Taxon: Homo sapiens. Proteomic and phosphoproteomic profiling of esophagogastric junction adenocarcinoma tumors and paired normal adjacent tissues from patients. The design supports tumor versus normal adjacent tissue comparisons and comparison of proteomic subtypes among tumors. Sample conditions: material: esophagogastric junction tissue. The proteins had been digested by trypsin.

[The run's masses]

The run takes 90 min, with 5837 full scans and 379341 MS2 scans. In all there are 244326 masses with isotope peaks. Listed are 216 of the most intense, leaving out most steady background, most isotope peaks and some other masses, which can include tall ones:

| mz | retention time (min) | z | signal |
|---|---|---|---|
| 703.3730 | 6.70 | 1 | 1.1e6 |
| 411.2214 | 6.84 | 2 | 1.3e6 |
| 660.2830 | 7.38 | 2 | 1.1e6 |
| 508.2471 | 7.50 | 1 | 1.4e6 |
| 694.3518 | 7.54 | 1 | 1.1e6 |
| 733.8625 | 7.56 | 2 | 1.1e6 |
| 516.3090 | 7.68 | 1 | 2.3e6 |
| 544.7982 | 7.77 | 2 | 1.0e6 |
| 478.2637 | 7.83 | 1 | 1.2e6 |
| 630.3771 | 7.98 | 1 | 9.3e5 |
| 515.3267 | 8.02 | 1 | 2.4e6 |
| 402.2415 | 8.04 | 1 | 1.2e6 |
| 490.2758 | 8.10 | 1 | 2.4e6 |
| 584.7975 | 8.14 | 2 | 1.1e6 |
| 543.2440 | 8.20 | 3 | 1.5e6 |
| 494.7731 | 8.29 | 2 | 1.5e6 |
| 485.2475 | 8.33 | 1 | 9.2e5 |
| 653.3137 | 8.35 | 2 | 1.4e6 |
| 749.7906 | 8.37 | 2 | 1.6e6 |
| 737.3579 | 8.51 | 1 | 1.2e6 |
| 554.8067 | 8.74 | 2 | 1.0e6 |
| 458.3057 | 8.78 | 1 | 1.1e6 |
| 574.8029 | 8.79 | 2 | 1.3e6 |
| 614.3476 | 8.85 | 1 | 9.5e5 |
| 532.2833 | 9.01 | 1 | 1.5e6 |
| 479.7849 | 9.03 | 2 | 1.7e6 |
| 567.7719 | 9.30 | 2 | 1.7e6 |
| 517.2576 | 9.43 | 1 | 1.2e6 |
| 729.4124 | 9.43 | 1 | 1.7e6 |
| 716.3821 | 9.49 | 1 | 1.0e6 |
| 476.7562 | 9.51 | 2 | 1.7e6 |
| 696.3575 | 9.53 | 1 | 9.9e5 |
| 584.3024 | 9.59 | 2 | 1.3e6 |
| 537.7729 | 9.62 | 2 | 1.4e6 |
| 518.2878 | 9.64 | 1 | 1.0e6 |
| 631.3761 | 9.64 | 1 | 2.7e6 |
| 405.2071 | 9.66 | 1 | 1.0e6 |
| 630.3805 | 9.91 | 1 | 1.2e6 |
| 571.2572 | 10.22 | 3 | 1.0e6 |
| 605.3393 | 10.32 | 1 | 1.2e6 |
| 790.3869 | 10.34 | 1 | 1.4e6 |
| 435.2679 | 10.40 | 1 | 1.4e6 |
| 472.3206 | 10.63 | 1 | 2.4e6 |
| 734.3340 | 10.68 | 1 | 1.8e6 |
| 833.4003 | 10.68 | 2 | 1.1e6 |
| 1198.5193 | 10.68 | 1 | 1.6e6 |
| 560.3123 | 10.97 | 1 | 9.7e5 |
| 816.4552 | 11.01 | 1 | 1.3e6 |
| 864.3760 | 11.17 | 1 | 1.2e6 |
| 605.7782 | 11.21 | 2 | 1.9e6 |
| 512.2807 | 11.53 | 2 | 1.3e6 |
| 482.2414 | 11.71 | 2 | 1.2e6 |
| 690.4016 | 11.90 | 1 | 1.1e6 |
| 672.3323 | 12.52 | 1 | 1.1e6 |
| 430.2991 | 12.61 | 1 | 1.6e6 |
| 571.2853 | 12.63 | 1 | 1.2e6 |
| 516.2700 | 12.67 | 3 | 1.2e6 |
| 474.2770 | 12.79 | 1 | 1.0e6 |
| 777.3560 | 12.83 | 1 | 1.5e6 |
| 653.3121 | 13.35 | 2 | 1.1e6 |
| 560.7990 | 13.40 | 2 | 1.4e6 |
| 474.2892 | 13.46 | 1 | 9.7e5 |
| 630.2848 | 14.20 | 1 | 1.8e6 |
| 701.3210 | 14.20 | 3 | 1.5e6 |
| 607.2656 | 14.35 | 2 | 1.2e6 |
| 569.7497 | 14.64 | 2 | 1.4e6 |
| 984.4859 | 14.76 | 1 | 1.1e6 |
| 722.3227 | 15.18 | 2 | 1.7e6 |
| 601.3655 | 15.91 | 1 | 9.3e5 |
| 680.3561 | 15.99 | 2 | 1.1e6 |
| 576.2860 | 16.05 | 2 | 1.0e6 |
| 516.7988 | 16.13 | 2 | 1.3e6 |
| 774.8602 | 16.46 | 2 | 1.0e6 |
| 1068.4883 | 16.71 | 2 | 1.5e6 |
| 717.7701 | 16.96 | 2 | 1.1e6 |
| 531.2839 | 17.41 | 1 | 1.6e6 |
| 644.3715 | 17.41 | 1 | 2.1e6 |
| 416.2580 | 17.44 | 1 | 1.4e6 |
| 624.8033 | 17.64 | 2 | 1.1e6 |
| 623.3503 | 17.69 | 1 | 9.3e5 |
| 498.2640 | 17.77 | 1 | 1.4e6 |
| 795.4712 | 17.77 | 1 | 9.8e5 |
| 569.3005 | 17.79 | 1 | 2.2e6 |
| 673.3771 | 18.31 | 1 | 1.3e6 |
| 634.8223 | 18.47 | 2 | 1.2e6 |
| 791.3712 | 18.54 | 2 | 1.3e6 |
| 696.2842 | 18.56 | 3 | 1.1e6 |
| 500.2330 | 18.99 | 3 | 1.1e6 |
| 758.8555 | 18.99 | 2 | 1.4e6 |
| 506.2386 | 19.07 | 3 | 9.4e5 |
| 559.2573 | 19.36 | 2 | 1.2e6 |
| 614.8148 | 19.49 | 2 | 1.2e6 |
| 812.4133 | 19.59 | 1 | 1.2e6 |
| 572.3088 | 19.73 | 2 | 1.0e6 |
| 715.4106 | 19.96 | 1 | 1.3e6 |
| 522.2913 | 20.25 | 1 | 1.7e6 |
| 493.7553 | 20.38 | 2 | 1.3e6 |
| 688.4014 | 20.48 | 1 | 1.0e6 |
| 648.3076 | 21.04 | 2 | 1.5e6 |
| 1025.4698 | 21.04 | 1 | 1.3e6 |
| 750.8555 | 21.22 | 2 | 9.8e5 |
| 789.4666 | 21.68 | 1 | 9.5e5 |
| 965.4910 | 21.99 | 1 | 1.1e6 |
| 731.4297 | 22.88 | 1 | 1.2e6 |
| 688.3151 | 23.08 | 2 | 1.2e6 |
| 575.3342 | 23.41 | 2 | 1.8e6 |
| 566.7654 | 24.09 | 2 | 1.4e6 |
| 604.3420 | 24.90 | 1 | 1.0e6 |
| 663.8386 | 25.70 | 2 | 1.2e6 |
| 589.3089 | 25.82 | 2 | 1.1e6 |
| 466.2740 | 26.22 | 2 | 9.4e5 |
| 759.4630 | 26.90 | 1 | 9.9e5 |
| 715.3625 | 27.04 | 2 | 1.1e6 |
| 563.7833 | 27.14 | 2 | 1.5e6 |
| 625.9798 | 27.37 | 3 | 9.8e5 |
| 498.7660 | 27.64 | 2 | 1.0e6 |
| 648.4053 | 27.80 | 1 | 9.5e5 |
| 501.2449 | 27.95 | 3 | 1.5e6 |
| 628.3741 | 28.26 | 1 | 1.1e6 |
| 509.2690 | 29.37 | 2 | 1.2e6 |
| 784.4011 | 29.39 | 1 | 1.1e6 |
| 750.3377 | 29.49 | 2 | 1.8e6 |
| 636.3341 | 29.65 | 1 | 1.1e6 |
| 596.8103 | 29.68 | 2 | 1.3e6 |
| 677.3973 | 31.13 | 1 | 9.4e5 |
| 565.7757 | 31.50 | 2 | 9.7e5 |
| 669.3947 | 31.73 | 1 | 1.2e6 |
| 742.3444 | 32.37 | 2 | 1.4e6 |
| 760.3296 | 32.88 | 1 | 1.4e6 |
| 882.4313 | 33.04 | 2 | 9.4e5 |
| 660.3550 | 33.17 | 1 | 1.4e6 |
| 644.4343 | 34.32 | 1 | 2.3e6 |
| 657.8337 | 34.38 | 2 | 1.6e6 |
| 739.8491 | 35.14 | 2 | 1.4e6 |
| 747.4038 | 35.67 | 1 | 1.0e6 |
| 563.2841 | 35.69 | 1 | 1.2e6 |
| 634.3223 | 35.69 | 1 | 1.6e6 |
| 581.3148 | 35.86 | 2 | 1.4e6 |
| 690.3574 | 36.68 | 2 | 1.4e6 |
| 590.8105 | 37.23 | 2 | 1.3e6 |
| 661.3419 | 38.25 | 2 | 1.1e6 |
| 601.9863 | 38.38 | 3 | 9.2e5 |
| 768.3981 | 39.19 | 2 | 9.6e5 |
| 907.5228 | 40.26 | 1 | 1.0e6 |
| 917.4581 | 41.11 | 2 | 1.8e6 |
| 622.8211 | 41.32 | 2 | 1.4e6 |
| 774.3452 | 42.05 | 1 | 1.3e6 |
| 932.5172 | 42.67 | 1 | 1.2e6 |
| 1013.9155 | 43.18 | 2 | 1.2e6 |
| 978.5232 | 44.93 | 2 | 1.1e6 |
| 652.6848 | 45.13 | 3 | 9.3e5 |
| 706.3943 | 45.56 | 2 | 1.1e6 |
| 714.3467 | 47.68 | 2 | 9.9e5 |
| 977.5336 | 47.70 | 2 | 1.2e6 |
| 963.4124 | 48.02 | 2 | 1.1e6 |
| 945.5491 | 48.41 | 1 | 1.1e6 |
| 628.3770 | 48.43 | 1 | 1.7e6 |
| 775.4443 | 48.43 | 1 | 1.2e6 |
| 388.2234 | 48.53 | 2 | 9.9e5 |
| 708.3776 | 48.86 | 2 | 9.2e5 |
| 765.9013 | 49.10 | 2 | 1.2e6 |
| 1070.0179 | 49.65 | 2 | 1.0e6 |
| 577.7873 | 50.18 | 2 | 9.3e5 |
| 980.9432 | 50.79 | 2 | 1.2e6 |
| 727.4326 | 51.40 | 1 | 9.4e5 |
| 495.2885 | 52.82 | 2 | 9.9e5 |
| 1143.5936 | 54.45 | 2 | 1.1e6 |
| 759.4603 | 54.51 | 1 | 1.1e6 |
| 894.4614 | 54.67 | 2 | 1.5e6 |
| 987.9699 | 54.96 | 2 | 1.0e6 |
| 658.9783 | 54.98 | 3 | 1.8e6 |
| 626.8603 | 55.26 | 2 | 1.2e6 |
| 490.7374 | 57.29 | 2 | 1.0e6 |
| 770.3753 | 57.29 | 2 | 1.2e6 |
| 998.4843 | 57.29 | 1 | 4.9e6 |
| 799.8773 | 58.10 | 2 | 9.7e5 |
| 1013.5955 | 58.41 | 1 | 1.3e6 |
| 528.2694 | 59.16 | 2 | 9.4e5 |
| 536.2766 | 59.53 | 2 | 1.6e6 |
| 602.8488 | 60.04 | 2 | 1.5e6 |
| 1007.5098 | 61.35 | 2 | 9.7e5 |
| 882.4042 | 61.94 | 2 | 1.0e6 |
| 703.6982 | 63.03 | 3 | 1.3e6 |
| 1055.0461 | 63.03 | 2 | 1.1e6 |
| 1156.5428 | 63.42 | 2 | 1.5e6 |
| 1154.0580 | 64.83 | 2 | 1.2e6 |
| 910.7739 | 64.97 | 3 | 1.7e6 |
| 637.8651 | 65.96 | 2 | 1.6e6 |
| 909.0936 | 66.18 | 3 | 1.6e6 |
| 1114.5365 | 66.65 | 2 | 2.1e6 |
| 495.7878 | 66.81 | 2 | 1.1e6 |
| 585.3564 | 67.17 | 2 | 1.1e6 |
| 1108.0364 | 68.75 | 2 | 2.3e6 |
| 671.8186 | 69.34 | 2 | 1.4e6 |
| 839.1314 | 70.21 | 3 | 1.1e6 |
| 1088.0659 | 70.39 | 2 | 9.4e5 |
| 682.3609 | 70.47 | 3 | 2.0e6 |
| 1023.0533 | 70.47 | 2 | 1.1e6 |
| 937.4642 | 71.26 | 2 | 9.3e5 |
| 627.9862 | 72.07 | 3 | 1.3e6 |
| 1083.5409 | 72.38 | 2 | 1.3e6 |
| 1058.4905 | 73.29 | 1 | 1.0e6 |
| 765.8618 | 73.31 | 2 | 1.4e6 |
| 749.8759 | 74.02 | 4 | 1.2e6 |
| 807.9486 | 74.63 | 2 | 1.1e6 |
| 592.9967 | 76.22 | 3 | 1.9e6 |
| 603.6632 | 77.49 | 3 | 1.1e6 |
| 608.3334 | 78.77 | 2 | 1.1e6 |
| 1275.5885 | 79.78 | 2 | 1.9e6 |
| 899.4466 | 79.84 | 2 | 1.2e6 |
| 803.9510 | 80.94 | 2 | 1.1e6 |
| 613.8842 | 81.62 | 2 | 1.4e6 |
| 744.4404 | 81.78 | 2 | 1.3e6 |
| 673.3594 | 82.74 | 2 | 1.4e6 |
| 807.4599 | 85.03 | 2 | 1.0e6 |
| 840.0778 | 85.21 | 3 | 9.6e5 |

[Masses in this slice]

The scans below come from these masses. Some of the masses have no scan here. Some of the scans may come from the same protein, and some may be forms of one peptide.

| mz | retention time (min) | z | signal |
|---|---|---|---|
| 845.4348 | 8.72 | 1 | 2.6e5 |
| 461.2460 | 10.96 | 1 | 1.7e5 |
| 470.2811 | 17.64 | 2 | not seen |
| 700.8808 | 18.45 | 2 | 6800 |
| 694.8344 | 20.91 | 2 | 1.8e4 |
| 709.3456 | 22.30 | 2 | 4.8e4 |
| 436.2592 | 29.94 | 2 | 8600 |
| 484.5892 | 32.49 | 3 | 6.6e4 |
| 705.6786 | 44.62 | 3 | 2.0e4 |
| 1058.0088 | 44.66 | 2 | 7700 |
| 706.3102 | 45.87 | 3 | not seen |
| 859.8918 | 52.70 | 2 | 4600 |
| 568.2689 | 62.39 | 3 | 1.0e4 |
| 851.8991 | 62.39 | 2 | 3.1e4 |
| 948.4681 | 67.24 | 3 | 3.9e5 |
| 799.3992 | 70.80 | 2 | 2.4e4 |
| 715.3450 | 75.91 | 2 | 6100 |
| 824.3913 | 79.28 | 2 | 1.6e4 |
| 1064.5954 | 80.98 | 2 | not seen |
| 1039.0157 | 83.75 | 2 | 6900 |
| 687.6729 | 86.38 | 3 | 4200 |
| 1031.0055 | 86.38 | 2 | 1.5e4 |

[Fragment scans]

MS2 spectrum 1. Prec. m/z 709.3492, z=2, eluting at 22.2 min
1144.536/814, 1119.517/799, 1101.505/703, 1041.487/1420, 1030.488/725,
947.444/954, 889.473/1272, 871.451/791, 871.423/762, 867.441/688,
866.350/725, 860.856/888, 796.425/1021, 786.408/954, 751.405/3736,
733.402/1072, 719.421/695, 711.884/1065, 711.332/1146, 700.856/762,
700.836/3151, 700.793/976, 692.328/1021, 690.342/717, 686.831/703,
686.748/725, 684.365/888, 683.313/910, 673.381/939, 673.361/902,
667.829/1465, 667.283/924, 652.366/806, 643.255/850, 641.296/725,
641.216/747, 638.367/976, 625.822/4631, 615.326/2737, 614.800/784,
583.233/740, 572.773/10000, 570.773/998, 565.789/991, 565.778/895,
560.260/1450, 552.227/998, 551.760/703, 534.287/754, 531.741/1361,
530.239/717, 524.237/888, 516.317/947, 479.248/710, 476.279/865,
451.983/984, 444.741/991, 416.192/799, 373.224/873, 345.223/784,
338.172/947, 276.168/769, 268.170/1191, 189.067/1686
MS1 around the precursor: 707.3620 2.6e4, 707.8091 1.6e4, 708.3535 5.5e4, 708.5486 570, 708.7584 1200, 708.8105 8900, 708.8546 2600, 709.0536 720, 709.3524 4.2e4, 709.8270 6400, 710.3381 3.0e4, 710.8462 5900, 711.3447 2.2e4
Top candidate: GMVQNHQFSTLR (0.99)
Assignments: 751.405 is y(6); 700.836 is p-17^2; 615.326 is y(10)^2; 189.067 is b(2); 733.402 is y(6)-18; 444.741 is y(7)^2; 565.789 is y(9)^2; 476.279 is y(4); 416.192 is b(4); 871.451 is y(7)-17; 530.239 is b(5)

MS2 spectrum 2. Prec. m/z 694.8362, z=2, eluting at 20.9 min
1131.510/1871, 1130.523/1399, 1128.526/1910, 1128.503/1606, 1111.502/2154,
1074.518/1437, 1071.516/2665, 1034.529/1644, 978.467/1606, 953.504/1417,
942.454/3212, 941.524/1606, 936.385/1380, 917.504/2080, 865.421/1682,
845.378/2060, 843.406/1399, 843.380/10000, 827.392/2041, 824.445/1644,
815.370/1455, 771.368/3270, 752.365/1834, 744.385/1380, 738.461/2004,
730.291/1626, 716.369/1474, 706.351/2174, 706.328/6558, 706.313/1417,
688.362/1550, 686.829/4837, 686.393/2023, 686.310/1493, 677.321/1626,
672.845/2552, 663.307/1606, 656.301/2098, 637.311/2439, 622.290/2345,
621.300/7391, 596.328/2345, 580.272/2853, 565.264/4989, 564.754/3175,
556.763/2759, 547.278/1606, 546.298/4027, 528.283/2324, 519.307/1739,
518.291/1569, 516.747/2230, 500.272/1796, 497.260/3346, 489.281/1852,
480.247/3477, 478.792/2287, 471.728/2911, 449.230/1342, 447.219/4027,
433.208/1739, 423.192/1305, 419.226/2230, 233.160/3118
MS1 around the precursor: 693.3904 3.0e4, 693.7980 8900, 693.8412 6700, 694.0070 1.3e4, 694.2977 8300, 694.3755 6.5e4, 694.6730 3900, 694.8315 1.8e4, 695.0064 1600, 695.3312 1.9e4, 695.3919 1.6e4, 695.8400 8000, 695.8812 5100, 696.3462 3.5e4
Top candidate: FLGEVHC[+57.0215]GTNVR (0.99)
Assignments: 843.380 is b(7); 621.300 is y(11)^2; 706.328 is y(6); 447.219 is b(4); 546.298 is b(5); 942.454 is y(8); 564.754 is y(10)^2; 471.728 is y(8)^2; 1071.516 is y(9); 528.283 is b(5)-18; 419.226 is a(4); 1111.502 is y(10)-17; 1128.526 is y(10); 489.281 is y(4)

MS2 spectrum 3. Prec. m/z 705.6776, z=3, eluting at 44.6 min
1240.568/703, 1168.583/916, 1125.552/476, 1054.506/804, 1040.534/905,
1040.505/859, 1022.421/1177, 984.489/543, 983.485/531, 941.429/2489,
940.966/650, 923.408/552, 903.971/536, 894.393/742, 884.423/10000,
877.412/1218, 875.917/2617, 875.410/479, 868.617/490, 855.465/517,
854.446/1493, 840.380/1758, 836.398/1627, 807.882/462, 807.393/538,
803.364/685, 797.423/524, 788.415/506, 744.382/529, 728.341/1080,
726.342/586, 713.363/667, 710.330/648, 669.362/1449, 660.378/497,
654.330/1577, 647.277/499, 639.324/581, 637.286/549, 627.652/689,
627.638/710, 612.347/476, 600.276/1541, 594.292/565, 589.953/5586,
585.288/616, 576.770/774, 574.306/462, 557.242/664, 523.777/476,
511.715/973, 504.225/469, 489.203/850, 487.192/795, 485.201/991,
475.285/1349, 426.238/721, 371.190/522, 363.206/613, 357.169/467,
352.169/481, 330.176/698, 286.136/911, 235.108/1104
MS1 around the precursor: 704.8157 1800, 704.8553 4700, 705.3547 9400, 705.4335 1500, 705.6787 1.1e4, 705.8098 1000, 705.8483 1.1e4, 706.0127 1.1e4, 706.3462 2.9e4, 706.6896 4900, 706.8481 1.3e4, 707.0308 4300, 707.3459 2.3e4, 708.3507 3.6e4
Top candidate: FSLPGATC[+57.0215]LQGEGQGHLSQK (0.99)
Assignments: 884.423 is y(17)^2; 589.953 is y(17)^3; 875.917 is y(17)-17^2; 600.276 is internal PGATC[+57.0215]L; 854.446 is y(8); 669.362 is y(6); 475.285 is y(4); 877.412 is b(17)^2; 235.108 is b(2); 1168.583 is y(11); 1040.505 is y(10); 487.192 is internal PGATC[+57.0215]; 330.176 is b(3)-18; 940.966 is y(18)^2; 984.489 is y(19)^2; 807.393 is y(15)^2; 983.485 is y(9); 797.423 is y(7); 875.410 is y(17)-18^2; 612.347 is y(5)

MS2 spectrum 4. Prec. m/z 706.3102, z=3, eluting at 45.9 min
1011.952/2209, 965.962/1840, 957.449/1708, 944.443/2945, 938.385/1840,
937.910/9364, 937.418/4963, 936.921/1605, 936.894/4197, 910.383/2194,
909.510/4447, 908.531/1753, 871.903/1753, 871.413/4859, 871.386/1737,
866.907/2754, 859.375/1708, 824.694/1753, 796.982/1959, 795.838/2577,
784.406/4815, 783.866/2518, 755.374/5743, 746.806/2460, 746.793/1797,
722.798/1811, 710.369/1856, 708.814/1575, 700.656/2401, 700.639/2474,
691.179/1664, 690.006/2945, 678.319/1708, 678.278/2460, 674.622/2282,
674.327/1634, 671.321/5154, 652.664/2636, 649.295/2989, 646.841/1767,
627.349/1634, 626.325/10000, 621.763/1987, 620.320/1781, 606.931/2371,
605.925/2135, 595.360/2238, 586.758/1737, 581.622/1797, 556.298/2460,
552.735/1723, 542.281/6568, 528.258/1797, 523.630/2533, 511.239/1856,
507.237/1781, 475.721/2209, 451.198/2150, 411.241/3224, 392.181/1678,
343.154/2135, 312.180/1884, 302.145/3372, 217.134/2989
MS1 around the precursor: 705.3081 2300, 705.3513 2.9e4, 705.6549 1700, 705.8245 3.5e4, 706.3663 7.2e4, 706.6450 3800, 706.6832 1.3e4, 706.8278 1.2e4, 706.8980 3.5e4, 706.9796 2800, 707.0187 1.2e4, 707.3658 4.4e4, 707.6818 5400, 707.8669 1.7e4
Top candidate: PFGPQVEEEC[+57.0215]C[+57.0215]LEMHVR (0.99)
Assignments: 626.325 is b(6); 542.281 is y(4); 755.374 is b(7); 671.321 is y(5); 784.406 is y(6); 936.894 is y(15)^2; 302.145 is b(3); 411.241 is y(3); 217.134 is a(2); 944.443 is y(7); 795.838 is y(12)^2; 700.639 is p-17^3; 605.925 is y(14)^3; 552.735 is y(8)^2

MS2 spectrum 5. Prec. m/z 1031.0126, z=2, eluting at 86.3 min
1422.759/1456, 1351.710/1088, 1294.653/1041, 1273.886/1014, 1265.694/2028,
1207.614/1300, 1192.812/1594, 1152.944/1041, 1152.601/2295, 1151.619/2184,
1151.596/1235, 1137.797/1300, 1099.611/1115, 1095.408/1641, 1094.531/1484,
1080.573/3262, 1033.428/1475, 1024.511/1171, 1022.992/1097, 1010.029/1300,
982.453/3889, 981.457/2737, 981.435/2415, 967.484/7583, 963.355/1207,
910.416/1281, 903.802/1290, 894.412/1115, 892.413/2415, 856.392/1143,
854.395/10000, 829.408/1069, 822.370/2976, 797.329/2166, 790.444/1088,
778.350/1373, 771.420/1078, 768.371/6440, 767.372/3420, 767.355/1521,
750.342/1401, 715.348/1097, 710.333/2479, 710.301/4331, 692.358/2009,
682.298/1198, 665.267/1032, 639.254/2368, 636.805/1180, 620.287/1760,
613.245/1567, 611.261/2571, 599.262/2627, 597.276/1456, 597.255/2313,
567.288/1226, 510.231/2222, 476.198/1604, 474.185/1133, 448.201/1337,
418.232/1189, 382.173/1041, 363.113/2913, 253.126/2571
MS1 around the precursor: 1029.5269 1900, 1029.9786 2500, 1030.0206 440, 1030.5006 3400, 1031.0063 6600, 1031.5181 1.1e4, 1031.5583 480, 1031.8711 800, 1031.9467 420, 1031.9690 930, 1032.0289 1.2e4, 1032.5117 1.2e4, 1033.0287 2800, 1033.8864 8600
Top candidate: MC[+57.0215]ALYASLALLSGLSQEPH (0.99)
Assignments: 854.395 is y(8); 967.484 is y(9); 710.301 is b(6); 767.372 is y(7); 1080.573 is y(10); 363.113 is b(3); 981.457 is b(9); 253.126 is y(2); 710.333 is y(6); 892.413 is b(8)-18; 639.254 is b(5); 597.255 is y(5); 510.231 is y(4); 797.329 is b(7); 476.198 is b(4); 1094.531 is b(10); 1422.759 is y(14); 750.342 is y(7)-17; 448.201 is a(4); 1207.614 is b(11); 910.416 is b(8); 1151.596 is y(11); 1351.710 is y(13); 382.173 is y(3); 1294.653 is b(12)

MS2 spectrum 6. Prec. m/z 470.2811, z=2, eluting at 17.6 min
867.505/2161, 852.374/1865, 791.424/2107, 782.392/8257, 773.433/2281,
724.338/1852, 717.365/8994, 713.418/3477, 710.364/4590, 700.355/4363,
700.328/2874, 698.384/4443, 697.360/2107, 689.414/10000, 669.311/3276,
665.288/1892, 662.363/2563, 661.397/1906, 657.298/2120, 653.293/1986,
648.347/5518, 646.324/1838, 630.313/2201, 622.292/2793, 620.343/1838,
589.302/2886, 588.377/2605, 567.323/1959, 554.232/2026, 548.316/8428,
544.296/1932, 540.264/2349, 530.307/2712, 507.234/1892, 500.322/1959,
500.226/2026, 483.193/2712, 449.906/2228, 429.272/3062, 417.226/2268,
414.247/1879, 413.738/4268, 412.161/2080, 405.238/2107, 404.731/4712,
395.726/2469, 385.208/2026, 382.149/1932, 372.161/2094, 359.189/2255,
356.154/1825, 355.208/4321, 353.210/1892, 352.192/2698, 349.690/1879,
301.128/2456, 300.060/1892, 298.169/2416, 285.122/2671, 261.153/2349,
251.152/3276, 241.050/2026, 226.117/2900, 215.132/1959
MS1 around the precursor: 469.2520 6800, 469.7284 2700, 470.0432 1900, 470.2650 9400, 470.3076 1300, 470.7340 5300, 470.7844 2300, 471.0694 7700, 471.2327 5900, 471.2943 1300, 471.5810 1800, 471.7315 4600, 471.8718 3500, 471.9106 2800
Top candidate: LHTLTLNK (0.90)
Assignments: 689.414 is y(6); 548.316 is b(5)-18; 404.731 is y(7)-18^2; 413.738 is y(7)^2; 251.152 is b(2); 352.192 is b(3); 588.377 is y(5); 261.153 is y(2); 661.397 is b(6)-18

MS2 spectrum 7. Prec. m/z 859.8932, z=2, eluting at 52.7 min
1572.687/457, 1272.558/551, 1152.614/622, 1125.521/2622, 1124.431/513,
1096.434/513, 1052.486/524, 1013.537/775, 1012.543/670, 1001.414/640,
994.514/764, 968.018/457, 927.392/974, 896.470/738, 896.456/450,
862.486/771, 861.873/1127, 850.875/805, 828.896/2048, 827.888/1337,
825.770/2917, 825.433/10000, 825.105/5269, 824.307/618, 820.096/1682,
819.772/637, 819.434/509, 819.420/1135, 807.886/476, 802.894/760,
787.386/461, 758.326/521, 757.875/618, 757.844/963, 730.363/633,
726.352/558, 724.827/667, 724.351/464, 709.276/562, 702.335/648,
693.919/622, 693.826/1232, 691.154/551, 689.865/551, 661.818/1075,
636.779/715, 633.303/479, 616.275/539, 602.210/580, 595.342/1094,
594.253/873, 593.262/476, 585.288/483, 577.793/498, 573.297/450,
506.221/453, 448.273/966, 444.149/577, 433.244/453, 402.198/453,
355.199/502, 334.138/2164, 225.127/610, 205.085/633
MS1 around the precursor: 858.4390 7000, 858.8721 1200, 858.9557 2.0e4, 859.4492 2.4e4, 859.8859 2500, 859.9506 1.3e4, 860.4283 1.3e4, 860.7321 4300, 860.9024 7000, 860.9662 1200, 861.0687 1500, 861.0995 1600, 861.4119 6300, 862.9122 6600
Top candidate: GFELM[+15.9949]DDYHFTSIK (0.99)
Assignments: 1125.521 is y(9); 334.138 is b(3); 827.888 is p-64^2; 595.342 is y(5); 448.273 is y(4); 757.844 is y(12)^2; 594.253 is b(5); 850.875 is p-18^2; 636.779 is y(10)^2; 824.307 is b(7); 709.276 is b(6); 1272.558 is y(10); 1096.434 is a(9); 1124.431 is b(9); 1572.687 is b(13)

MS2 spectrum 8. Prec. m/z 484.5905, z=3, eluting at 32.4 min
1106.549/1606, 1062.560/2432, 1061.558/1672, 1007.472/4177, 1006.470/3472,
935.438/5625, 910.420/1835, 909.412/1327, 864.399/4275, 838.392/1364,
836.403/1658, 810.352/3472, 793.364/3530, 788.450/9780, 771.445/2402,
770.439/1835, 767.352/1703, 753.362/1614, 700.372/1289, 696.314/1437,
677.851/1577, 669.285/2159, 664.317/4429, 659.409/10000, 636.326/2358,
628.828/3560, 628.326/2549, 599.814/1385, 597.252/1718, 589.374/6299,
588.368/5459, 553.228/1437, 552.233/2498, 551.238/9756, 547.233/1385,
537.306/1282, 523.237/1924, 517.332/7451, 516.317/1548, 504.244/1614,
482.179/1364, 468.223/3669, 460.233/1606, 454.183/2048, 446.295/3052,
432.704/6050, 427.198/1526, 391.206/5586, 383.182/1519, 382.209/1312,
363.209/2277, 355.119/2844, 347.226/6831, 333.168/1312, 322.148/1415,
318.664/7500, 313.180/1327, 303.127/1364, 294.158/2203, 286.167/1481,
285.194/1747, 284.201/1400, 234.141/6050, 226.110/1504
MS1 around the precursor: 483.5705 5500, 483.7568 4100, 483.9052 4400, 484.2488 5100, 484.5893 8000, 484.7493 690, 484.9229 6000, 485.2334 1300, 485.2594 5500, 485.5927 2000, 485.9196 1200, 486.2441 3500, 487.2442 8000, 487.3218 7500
Top candidate: PVGHC[+57.0215]LEAAAVLSK (0.90)
Assignments: 659.409 is y(7); 788.450 is y(8); 551.238 is b(5); 517.332 is y(5); 347.226 is y(3); 234.141 is y(2); 432.704 is b(8)^2; 935.438 is b(9); 391.206 is b(4); 588.368 is y(6); 664.317 is b(6); 864.399 is b(8); 1007.472 is b(10) M+1; 468.223 is b(9)^2; 628.828 is y(12)^2 M+1; 793.364 is b(7); 1006.470 is b(10); 446.295 is y(4); 355.119 is internal GHC[+57.0215]; 628.326 is y(12)^2; 636.326 is a(6); 454.183 is internal VGHC[+57.0215]; 770.439 is y(8)-18; 1061.558 is y(10); 836.403 is a(8); 677.851 is y(13)^2; 599.814 is y(11)^2

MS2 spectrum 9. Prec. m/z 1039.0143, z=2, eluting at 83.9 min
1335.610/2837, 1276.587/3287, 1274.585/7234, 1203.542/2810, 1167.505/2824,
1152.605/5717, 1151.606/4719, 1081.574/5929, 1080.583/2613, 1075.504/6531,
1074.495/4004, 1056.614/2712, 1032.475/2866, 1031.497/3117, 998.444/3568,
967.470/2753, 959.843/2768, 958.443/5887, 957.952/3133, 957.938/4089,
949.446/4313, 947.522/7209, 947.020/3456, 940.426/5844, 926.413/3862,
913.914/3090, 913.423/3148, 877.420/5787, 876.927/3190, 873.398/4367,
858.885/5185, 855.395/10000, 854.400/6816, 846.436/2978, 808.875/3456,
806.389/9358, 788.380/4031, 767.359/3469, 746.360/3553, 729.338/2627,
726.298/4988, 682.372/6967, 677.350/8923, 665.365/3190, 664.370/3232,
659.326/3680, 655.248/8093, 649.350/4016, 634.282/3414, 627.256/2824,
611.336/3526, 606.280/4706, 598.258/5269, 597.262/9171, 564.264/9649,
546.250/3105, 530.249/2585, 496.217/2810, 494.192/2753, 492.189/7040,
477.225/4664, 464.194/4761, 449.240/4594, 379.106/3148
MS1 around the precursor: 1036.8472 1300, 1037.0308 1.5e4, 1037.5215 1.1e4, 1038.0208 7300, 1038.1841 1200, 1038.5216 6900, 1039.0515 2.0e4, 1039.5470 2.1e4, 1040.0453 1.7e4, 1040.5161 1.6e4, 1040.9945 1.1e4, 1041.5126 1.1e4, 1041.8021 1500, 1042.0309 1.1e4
Against scan 5, the neutral mass is about 16.00 Da heavier. Recurring here: scan 5's y(5), y(7), y(8), y(9), y(10) and y(11). Moved by the same mass: that scan's b(3) to 379.106, b(5) to 655.248, b(6) to 726.298, b(8) to 926.413.
Top candidate: M[+15.9949]C[+57.0215]ALYASLALLSGLSQEPH (0.99)
Assignments: 597.262 is y(5); 655.248 is b(5); 492.189 is b(4); 854.400 is y(8); 1152.605 is y(11) M+1; 726.298 is b(6); 1151.606 is y(11); 926.413 is b(8); 767.359 is y(7); 379.106 is b(3); 967.470 is y(9); 1080.583 is y(10)

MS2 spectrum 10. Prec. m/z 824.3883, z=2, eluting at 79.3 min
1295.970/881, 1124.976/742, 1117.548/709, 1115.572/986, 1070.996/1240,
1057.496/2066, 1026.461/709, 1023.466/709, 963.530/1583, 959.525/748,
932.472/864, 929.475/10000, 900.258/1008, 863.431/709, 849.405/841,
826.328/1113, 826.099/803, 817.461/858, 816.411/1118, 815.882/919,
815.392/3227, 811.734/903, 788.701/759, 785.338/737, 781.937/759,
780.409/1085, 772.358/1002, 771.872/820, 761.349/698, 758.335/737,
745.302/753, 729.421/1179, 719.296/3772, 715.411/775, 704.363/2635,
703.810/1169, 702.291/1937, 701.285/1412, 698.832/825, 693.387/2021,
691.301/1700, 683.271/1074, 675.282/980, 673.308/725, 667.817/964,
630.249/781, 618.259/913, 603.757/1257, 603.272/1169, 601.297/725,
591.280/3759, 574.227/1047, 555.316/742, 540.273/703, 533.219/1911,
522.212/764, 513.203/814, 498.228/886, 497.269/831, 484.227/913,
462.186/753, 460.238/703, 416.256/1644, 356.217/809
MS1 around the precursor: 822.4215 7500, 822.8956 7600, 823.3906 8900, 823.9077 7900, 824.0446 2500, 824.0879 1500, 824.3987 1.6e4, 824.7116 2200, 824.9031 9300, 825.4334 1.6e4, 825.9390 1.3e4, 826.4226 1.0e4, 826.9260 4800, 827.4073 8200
Top candidate: STSEGAWPQLPSGLSM (0.90)
Assignments: 929.475 is y(9); 719.296 is b(7); 591.280 is y(6); 815.392 is p-18^2; 704.363 is y(7); 1057.496 is b(10); 533.219 is b(6); 691.301 is a(7); 701.285 is b(7)-18; 815.882 is p-17^2; 462.186 is b(5)

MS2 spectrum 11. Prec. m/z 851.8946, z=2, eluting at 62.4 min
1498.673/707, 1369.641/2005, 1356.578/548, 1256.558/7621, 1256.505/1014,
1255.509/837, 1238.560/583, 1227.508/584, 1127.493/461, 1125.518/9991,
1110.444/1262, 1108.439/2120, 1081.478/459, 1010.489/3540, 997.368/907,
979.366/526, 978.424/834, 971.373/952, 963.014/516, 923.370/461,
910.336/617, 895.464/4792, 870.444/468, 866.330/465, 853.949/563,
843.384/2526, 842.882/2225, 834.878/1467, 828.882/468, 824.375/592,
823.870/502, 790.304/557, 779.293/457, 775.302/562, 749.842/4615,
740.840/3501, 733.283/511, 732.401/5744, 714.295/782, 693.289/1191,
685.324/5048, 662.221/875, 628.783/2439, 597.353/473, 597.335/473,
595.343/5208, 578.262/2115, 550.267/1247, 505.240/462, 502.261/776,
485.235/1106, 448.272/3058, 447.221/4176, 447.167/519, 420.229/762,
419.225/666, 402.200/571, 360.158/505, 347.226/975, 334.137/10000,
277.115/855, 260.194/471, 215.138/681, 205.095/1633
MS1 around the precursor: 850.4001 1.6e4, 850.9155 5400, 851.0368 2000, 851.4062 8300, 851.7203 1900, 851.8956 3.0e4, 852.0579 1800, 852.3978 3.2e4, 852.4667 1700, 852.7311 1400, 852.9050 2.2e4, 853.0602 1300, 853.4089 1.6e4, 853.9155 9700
Against scan 7, this peptide measures about 16.00 Da lighter. Shared peaks include scan 7's b(3), y(4), y(5) and y(9). Shifted by that mass, divided by the ion's charge: scan 7's b(5) to 578.262, b(6) to 693.289, b(9) to 1108.439, y(10) to 1256.558, y(10)^2 to 628.783.
Top candidate: GFELMDDYHFTSIK (0.99)
Assignments: 334.137 is b(3); 1125.518 is y(9); 1256.558 is y(10); 732.401 is y(6); 595.343 is y(5); 685.324 is y(11)^2; 895.464 is y(7); 749.842 is y(12)^2; 447.221 is b(4); 1010.489 is y(8); 740.840 is y(12)-18^2; 448.272 is y(4); 843.384 is p-17^2; 628.783 is y(10)^2; 842.882 is p-18^2; 1108.439 is b(9); 578.262 is b(5); 1369.641 is y(11); 205.095 is b(2); 550.267 is a(5); 693.289 is b(6); 1256.505 is b(10) M+1; 347.226 is y(3); 971.373 is b(8); 277.115 is internal FE; 1255.509 is b(10); 1498.673 is y(12); 419.225 is a(4); 1227.508 is a(10); 1238.560 is y(10)-18; 790.304 is b(7)-18; 360.158 is internal LMD; 260.194 is y(2)

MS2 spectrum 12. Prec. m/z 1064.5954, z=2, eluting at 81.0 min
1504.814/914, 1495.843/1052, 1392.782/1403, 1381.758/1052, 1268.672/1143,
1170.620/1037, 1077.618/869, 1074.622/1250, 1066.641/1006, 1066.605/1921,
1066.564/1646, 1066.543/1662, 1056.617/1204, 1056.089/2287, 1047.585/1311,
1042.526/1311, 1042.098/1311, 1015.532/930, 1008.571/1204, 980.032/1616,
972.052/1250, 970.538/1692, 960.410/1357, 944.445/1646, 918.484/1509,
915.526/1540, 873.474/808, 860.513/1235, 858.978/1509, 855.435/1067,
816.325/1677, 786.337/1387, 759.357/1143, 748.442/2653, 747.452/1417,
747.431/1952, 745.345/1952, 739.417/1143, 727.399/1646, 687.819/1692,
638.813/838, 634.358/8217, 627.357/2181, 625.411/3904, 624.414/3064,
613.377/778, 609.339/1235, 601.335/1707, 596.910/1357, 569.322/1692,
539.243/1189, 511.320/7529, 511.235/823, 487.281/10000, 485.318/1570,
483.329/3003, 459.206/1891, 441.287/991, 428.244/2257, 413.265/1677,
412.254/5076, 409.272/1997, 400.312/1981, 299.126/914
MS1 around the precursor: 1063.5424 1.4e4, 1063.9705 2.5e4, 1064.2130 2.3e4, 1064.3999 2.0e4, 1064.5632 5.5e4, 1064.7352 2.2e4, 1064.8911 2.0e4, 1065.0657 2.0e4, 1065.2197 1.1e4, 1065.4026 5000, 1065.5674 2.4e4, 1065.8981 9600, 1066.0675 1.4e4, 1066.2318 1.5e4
Top candidate: VAQLVIDSDLDVLLFPDKK (0.99)
Assignments: 487.281 is y(4); 634.358 is y(5); 511.320 is b(5); 412.254 is b(4); 624.414 is b(6); 483.329 is a(5); 1056.089 is p-17^2; 747.431 is y(6); 970.538 is y(17)-18^2; 915.526 is y(16)^2; 858.978 is y(15)^2; 1074.622 is y(9); 860.513 is y(7); 1056.617 is y(9)-18; 1268.672 is b(12); 1381.758 is b(13); 1504.814 is y(13)

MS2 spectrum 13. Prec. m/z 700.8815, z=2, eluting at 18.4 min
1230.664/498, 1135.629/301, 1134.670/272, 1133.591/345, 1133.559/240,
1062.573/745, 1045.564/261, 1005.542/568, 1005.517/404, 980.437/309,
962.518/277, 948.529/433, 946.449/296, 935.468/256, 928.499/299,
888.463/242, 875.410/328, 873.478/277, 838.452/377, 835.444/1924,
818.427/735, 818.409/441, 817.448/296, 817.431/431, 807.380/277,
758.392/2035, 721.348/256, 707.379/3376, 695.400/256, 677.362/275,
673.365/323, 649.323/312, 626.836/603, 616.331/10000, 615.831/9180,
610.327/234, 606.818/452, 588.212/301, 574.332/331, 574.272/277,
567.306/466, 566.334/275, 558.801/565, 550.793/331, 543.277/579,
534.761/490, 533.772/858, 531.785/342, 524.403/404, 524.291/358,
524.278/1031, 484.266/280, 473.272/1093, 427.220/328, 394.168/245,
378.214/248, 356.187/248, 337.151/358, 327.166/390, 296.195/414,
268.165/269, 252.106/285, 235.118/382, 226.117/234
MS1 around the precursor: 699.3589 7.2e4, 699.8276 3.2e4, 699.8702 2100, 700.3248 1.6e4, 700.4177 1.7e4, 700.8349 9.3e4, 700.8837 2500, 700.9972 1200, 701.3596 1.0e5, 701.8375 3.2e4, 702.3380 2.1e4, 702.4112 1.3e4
Top candidate: GLPAGGIQPHPQTK (0.99)
Assignments: 616.331 is y(12)^2 M+1; 615.831 is y(12)^2; 707.379 is y(6); 835.444 is y(7); 473.272 is y(4); 524.278 is internal PAGGIQ; 1062.573 is y(10); 1005.542 is y(9); 558.801 is y(11)-17^2; 1230.664 is y(12); 567.306 is y(11)^2; 606.818 is y(12)-18^2; 818.409 is y(7)-17; 948.529 is y(8); 817.431 is y(7)-18; 327.166 is internal PQT; 235.118 is internal PH; 1133.591 is y(11); 531.785 is y(10)^2; 928.499 is b(10); 566.334 is b(7); 677.362 is b(8)-17; 268.165 is b(3); 378.214 is b(5)-18; 226.117 is internal QP; 610.327 is y(5)

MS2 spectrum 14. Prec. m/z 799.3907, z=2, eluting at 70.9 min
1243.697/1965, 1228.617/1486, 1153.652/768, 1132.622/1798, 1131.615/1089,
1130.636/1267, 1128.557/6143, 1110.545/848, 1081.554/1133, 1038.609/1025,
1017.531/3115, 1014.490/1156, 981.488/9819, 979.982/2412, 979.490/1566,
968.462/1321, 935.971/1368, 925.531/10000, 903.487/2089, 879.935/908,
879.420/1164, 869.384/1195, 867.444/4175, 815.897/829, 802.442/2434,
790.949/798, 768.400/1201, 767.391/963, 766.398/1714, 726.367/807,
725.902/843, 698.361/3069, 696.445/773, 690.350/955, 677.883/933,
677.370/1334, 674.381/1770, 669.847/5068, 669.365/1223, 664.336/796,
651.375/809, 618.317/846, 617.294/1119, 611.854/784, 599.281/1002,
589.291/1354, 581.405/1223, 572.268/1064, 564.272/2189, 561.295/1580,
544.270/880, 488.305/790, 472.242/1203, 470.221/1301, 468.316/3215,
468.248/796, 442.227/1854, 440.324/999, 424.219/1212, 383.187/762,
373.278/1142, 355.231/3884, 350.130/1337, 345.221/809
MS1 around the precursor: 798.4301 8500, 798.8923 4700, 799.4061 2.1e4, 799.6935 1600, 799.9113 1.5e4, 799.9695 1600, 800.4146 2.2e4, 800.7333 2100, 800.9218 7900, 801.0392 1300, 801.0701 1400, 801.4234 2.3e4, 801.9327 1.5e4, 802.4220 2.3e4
Top candidate: DSGPLFNTDYDILK (0.99)
Assignments: 981.488 is y(8); 1128.557 is y(9); 669.847 is y(11)^2; 867.444 is y(7); 698.361 is y(12)^2; 442.227 is a(5); 766.398 is y(6); 470.221 is b(5); 373.278 is y(3); 617.294 is b(6); 599.281 is b(6)-18; 1110.545 is y(9)-18; 651.375 is y(5); 488.305 is y(4)

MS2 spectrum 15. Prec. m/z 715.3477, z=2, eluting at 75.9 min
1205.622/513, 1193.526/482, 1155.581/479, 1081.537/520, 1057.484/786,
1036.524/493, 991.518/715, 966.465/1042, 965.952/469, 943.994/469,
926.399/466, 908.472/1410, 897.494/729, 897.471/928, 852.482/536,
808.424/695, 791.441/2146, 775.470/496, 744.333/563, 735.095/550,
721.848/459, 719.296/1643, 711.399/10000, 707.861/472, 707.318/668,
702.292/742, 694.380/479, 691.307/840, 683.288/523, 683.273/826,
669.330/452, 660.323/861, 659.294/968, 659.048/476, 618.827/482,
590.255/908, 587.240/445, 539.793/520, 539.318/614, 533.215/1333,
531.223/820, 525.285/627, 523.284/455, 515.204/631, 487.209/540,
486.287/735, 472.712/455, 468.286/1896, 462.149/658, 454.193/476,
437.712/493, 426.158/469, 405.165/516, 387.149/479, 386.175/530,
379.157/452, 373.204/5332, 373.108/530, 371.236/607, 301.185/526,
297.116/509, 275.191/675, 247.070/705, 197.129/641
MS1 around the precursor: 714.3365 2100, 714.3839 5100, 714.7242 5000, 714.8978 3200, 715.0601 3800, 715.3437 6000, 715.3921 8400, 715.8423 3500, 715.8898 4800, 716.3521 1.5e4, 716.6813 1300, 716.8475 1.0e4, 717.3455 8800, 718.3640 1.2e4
Compared with scan 10, the neutral mass is about 218.08 Da lighter. Shared peaks include scan 10's b(6), b(7) and b(10). Moved by the same mass: scan 10's y(6) to 373.204 (y(4) here), y(7) to 486.287 (y(5) here), y(9) to 711.399 (y(7) here).
Top candidate: STSEGAWPQLPSGL (0.90)
Assignments: 711.399 is y(7); 373.204 is y(4); 468.286 is y(5)-18; 719.296 is b(7); 533.215 is b(6); 897.471 is y(8); 1057.484 is b(10); 486.287 is y(5); 515.204 is b(6)-18; 405.165 is b(4); 387.149 is b(4)-18; 694.380 is y(7)-17; 926.399 is b(9)-18; 523.284 is internal PQLPS

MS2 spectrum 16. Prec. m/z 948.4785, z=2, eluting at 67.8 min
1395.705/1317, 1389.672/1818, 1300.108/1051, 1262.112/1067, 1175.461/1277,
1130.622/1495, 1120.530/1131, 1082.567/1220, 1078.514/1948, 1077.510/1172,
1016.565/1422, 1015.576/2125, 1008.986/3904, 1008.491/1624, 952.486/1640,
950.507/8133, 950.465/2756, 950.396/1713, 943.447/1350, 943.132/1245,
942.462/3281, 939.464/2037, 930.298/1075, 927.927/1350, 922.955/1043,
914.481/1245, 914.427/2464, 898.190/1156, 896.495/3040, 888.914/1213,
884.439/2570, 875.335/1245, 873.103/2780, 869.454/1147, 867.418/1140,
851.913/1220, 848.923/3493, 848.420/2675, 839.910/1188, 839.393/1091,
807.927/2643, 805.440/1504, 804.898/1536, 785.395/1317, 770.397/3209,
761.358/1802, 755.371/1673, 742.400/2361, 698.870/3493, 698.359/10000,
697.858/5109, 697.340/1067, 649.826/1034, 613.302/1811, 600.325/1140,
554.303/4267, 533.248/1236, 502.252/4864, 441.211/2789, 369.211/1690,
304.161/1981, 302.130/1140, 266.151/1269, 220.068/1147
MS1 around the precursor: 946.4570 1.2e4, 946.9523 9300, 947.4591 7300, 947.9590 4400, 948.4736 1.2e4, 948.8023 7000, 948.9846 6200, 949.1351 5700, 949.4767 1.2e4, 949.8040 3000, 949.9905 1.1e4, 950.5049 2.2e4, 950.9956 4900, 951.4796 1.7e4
Top candidate: SLSVDPNTWQTLLHER (0.99)
Assignments: 697.858 is y(11)^2; 502.252 is b(5); 554.303 is y(4); 848.923 is y(14)^2 M+1; 896.495 is y(7); 441.211 is y(3); 848.420 is y(14)^2; 939.464 is p-18^2; 304.161 is y(2); 369.211 is b(4)-18; 755.371 is y(12)^2; 804.898 is y(13)^2; 1082.567 is y(8); 839.910 is y(14)-17^2; 302.130 is internal SVD

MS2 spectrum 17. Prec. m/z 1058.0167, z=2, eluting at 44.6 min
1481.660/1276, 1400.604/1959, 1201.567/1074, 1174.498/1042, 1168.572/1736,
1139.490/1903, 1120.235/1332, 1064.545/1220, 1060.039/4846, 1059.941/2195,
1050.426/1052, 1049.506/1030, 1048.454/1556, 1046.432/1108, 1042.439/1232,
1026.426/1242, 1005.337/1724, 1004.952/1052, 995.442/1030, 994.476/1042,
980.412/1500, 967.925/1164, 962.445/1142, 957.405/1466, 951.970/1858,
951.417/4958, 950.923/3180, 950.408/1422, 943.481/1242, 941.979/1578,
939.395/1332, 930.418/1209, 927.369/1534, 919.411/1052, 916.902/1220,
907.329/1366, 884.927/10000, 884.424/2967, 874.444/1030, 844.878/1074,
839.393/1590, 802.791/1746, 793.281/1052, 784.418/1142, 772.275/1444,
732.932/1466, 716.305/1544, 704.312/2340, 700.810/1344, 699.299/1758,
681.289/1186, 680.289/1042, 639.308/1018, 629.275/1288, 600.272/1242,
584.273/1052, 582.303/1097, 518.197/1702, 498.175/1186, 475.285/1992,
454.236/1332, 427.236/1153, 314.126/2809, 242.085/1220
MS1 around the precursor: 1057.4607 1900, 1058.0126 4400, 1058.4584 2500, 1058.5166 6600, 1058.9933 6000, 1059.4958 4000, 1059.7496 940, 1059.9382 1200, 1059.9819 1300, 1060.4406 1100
The same neutral mass as scan 3, at another charge and at about the same time. Shared peaks include that scan's y(4), y(11) and y(17)^2.
Top candidate: FSLPGATC[+57.0215]LQGEGQGHLSQK (0.60); or something unlisted (0.40)
Assignments: 884.424 is y(17)^2; 475.285 is y(4); 1168.572 is y(11); 427.236 is b(4)-18; 1049.506 is p-17^2

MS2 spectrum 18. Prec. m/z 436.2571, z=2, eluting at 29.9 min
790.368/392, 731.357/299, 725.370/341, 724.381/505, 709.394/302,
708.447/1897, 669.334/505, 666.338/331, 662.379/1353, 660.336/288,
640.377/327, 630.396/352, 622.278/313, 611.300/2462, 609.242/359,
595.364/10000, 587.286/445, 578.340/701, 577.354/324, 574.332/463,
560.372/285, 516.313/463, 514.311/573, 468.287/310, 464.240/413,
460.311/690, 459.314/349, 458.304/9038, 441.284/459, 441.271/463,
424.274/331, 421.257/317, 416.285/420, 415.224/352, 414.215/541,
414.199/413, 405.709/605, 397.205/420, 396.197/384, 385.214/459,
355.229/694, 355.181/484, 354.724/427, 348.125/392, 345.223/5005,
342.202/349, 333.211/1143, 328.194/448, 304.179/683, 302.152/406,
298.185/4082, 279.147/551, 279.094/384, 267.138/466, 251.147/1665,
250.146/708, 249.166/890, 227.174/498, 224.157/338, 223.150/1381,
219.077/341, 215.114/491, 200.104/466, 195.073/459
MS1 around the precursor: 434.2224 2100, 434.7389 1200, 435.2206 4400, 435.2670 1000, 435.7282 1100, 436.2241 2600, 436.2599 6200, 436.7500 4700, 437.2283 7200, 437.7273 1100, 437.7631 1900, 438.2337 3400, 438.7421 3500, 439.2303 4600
Top candidate: YIHILGR (0.98)
Assignments: 595.364 is y(5); 458.304 is y(4); 345.223 is y(3); 298.185 is y(5)^2; 708.447 is y(6); 251.147 is internal IH; 578.340 is y(5)-17; 414.215 is b(3); 227.174 is internal IL; 215.114 is y(2)-17; 441.284 is y(4)-17; 328.194 is y(3)-17; 354.724 is y(6)^2; 396.197 is b(3)-18; 640.377 is b(5)

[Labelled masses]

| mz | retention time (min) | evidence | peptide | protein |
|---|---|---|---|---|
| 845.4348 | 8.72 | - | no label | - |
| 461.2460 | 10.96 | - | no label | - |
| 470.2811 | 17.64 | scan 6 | LHTLTLNK | LRMDA |
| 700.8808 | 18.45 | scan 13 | GLPAGGIQPHPQTK | CD2AP |
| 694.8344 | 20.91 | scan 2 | FLGEVHC[+57.0215]GTNVR | PADI2 |
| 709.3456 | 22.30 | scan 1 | GMVQNHQFSTLR | AKAP17A |
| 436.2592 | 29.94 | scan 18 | YIHILGR | PADI2 |
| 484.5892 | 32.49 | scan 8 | PVGHC[+57.0215]LEAAAVLSK | PDHB |
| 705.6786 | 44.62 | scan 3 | FSLPGATC[+57.0215]LQGEGQGHLSQK | GSDMD |
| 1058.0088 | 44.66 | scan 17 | FSLPGATC[+57.0215]LQGEGQGHLSQK (uncertain) | GSDMD, if the peptide is right |
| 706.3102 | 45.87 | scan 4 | PFGPQVEEEC[+57.0215]C[+57.0215]LEMHVR | PADI2 |
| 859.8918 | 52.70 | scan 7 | GFELM[+15.9949]DDYHFTSIK | MNDA |
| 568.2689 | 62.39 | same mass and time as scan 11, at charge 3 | GFELMDDYHFTSIK | MNDA |
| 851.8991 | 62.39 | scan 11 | GFELMDDYHFTSIK | MNDA |
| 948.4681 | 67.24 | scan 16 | SLSVDPNTWQTLLHER | GSDMD |
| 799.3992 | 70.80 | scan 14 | DSGPLFNTDYDILK | POLD3 |
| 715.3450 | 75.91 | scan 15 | STSEGAWPQLPSGL | GSDMD |
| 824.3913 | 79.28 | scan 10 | STSEGAWPQLPSGLSM | GSDMD |
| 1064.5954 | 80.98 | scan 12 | VAQLVIDSDLDVLLFPDKK | GSDMD |
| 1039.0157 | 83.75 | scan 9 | M[+15.9949]C[+57.0215]ALYASLALLSGLSQEPH | GSDMD |
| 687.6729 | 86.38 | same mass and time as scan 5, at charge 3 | MC[+57.0215]ALYASLALLSGLSQEPH | GSDMD |
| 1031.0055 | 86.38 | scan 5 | MC[+57.0215]ALYASLALLSGLSQEPH | GSDMD |

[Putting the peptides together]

- Scans 2, 4 and 18: 3 peptides of Protein-arginine deiminase type-2 (PADI2, Q9Y2J8). These scans cover residues 226-232, 603-619 and 641-652 of its 665 residues.
- Scans 3, 5, 9, 10, 12, 15 and 16: 6 peptides of Gasdermin-D (GSDMD, P57764). These scans cover residues 122-137, 184-203, 218-236, 250-265 and 466-484 of its 484 residues. Scan 17 may belong here too.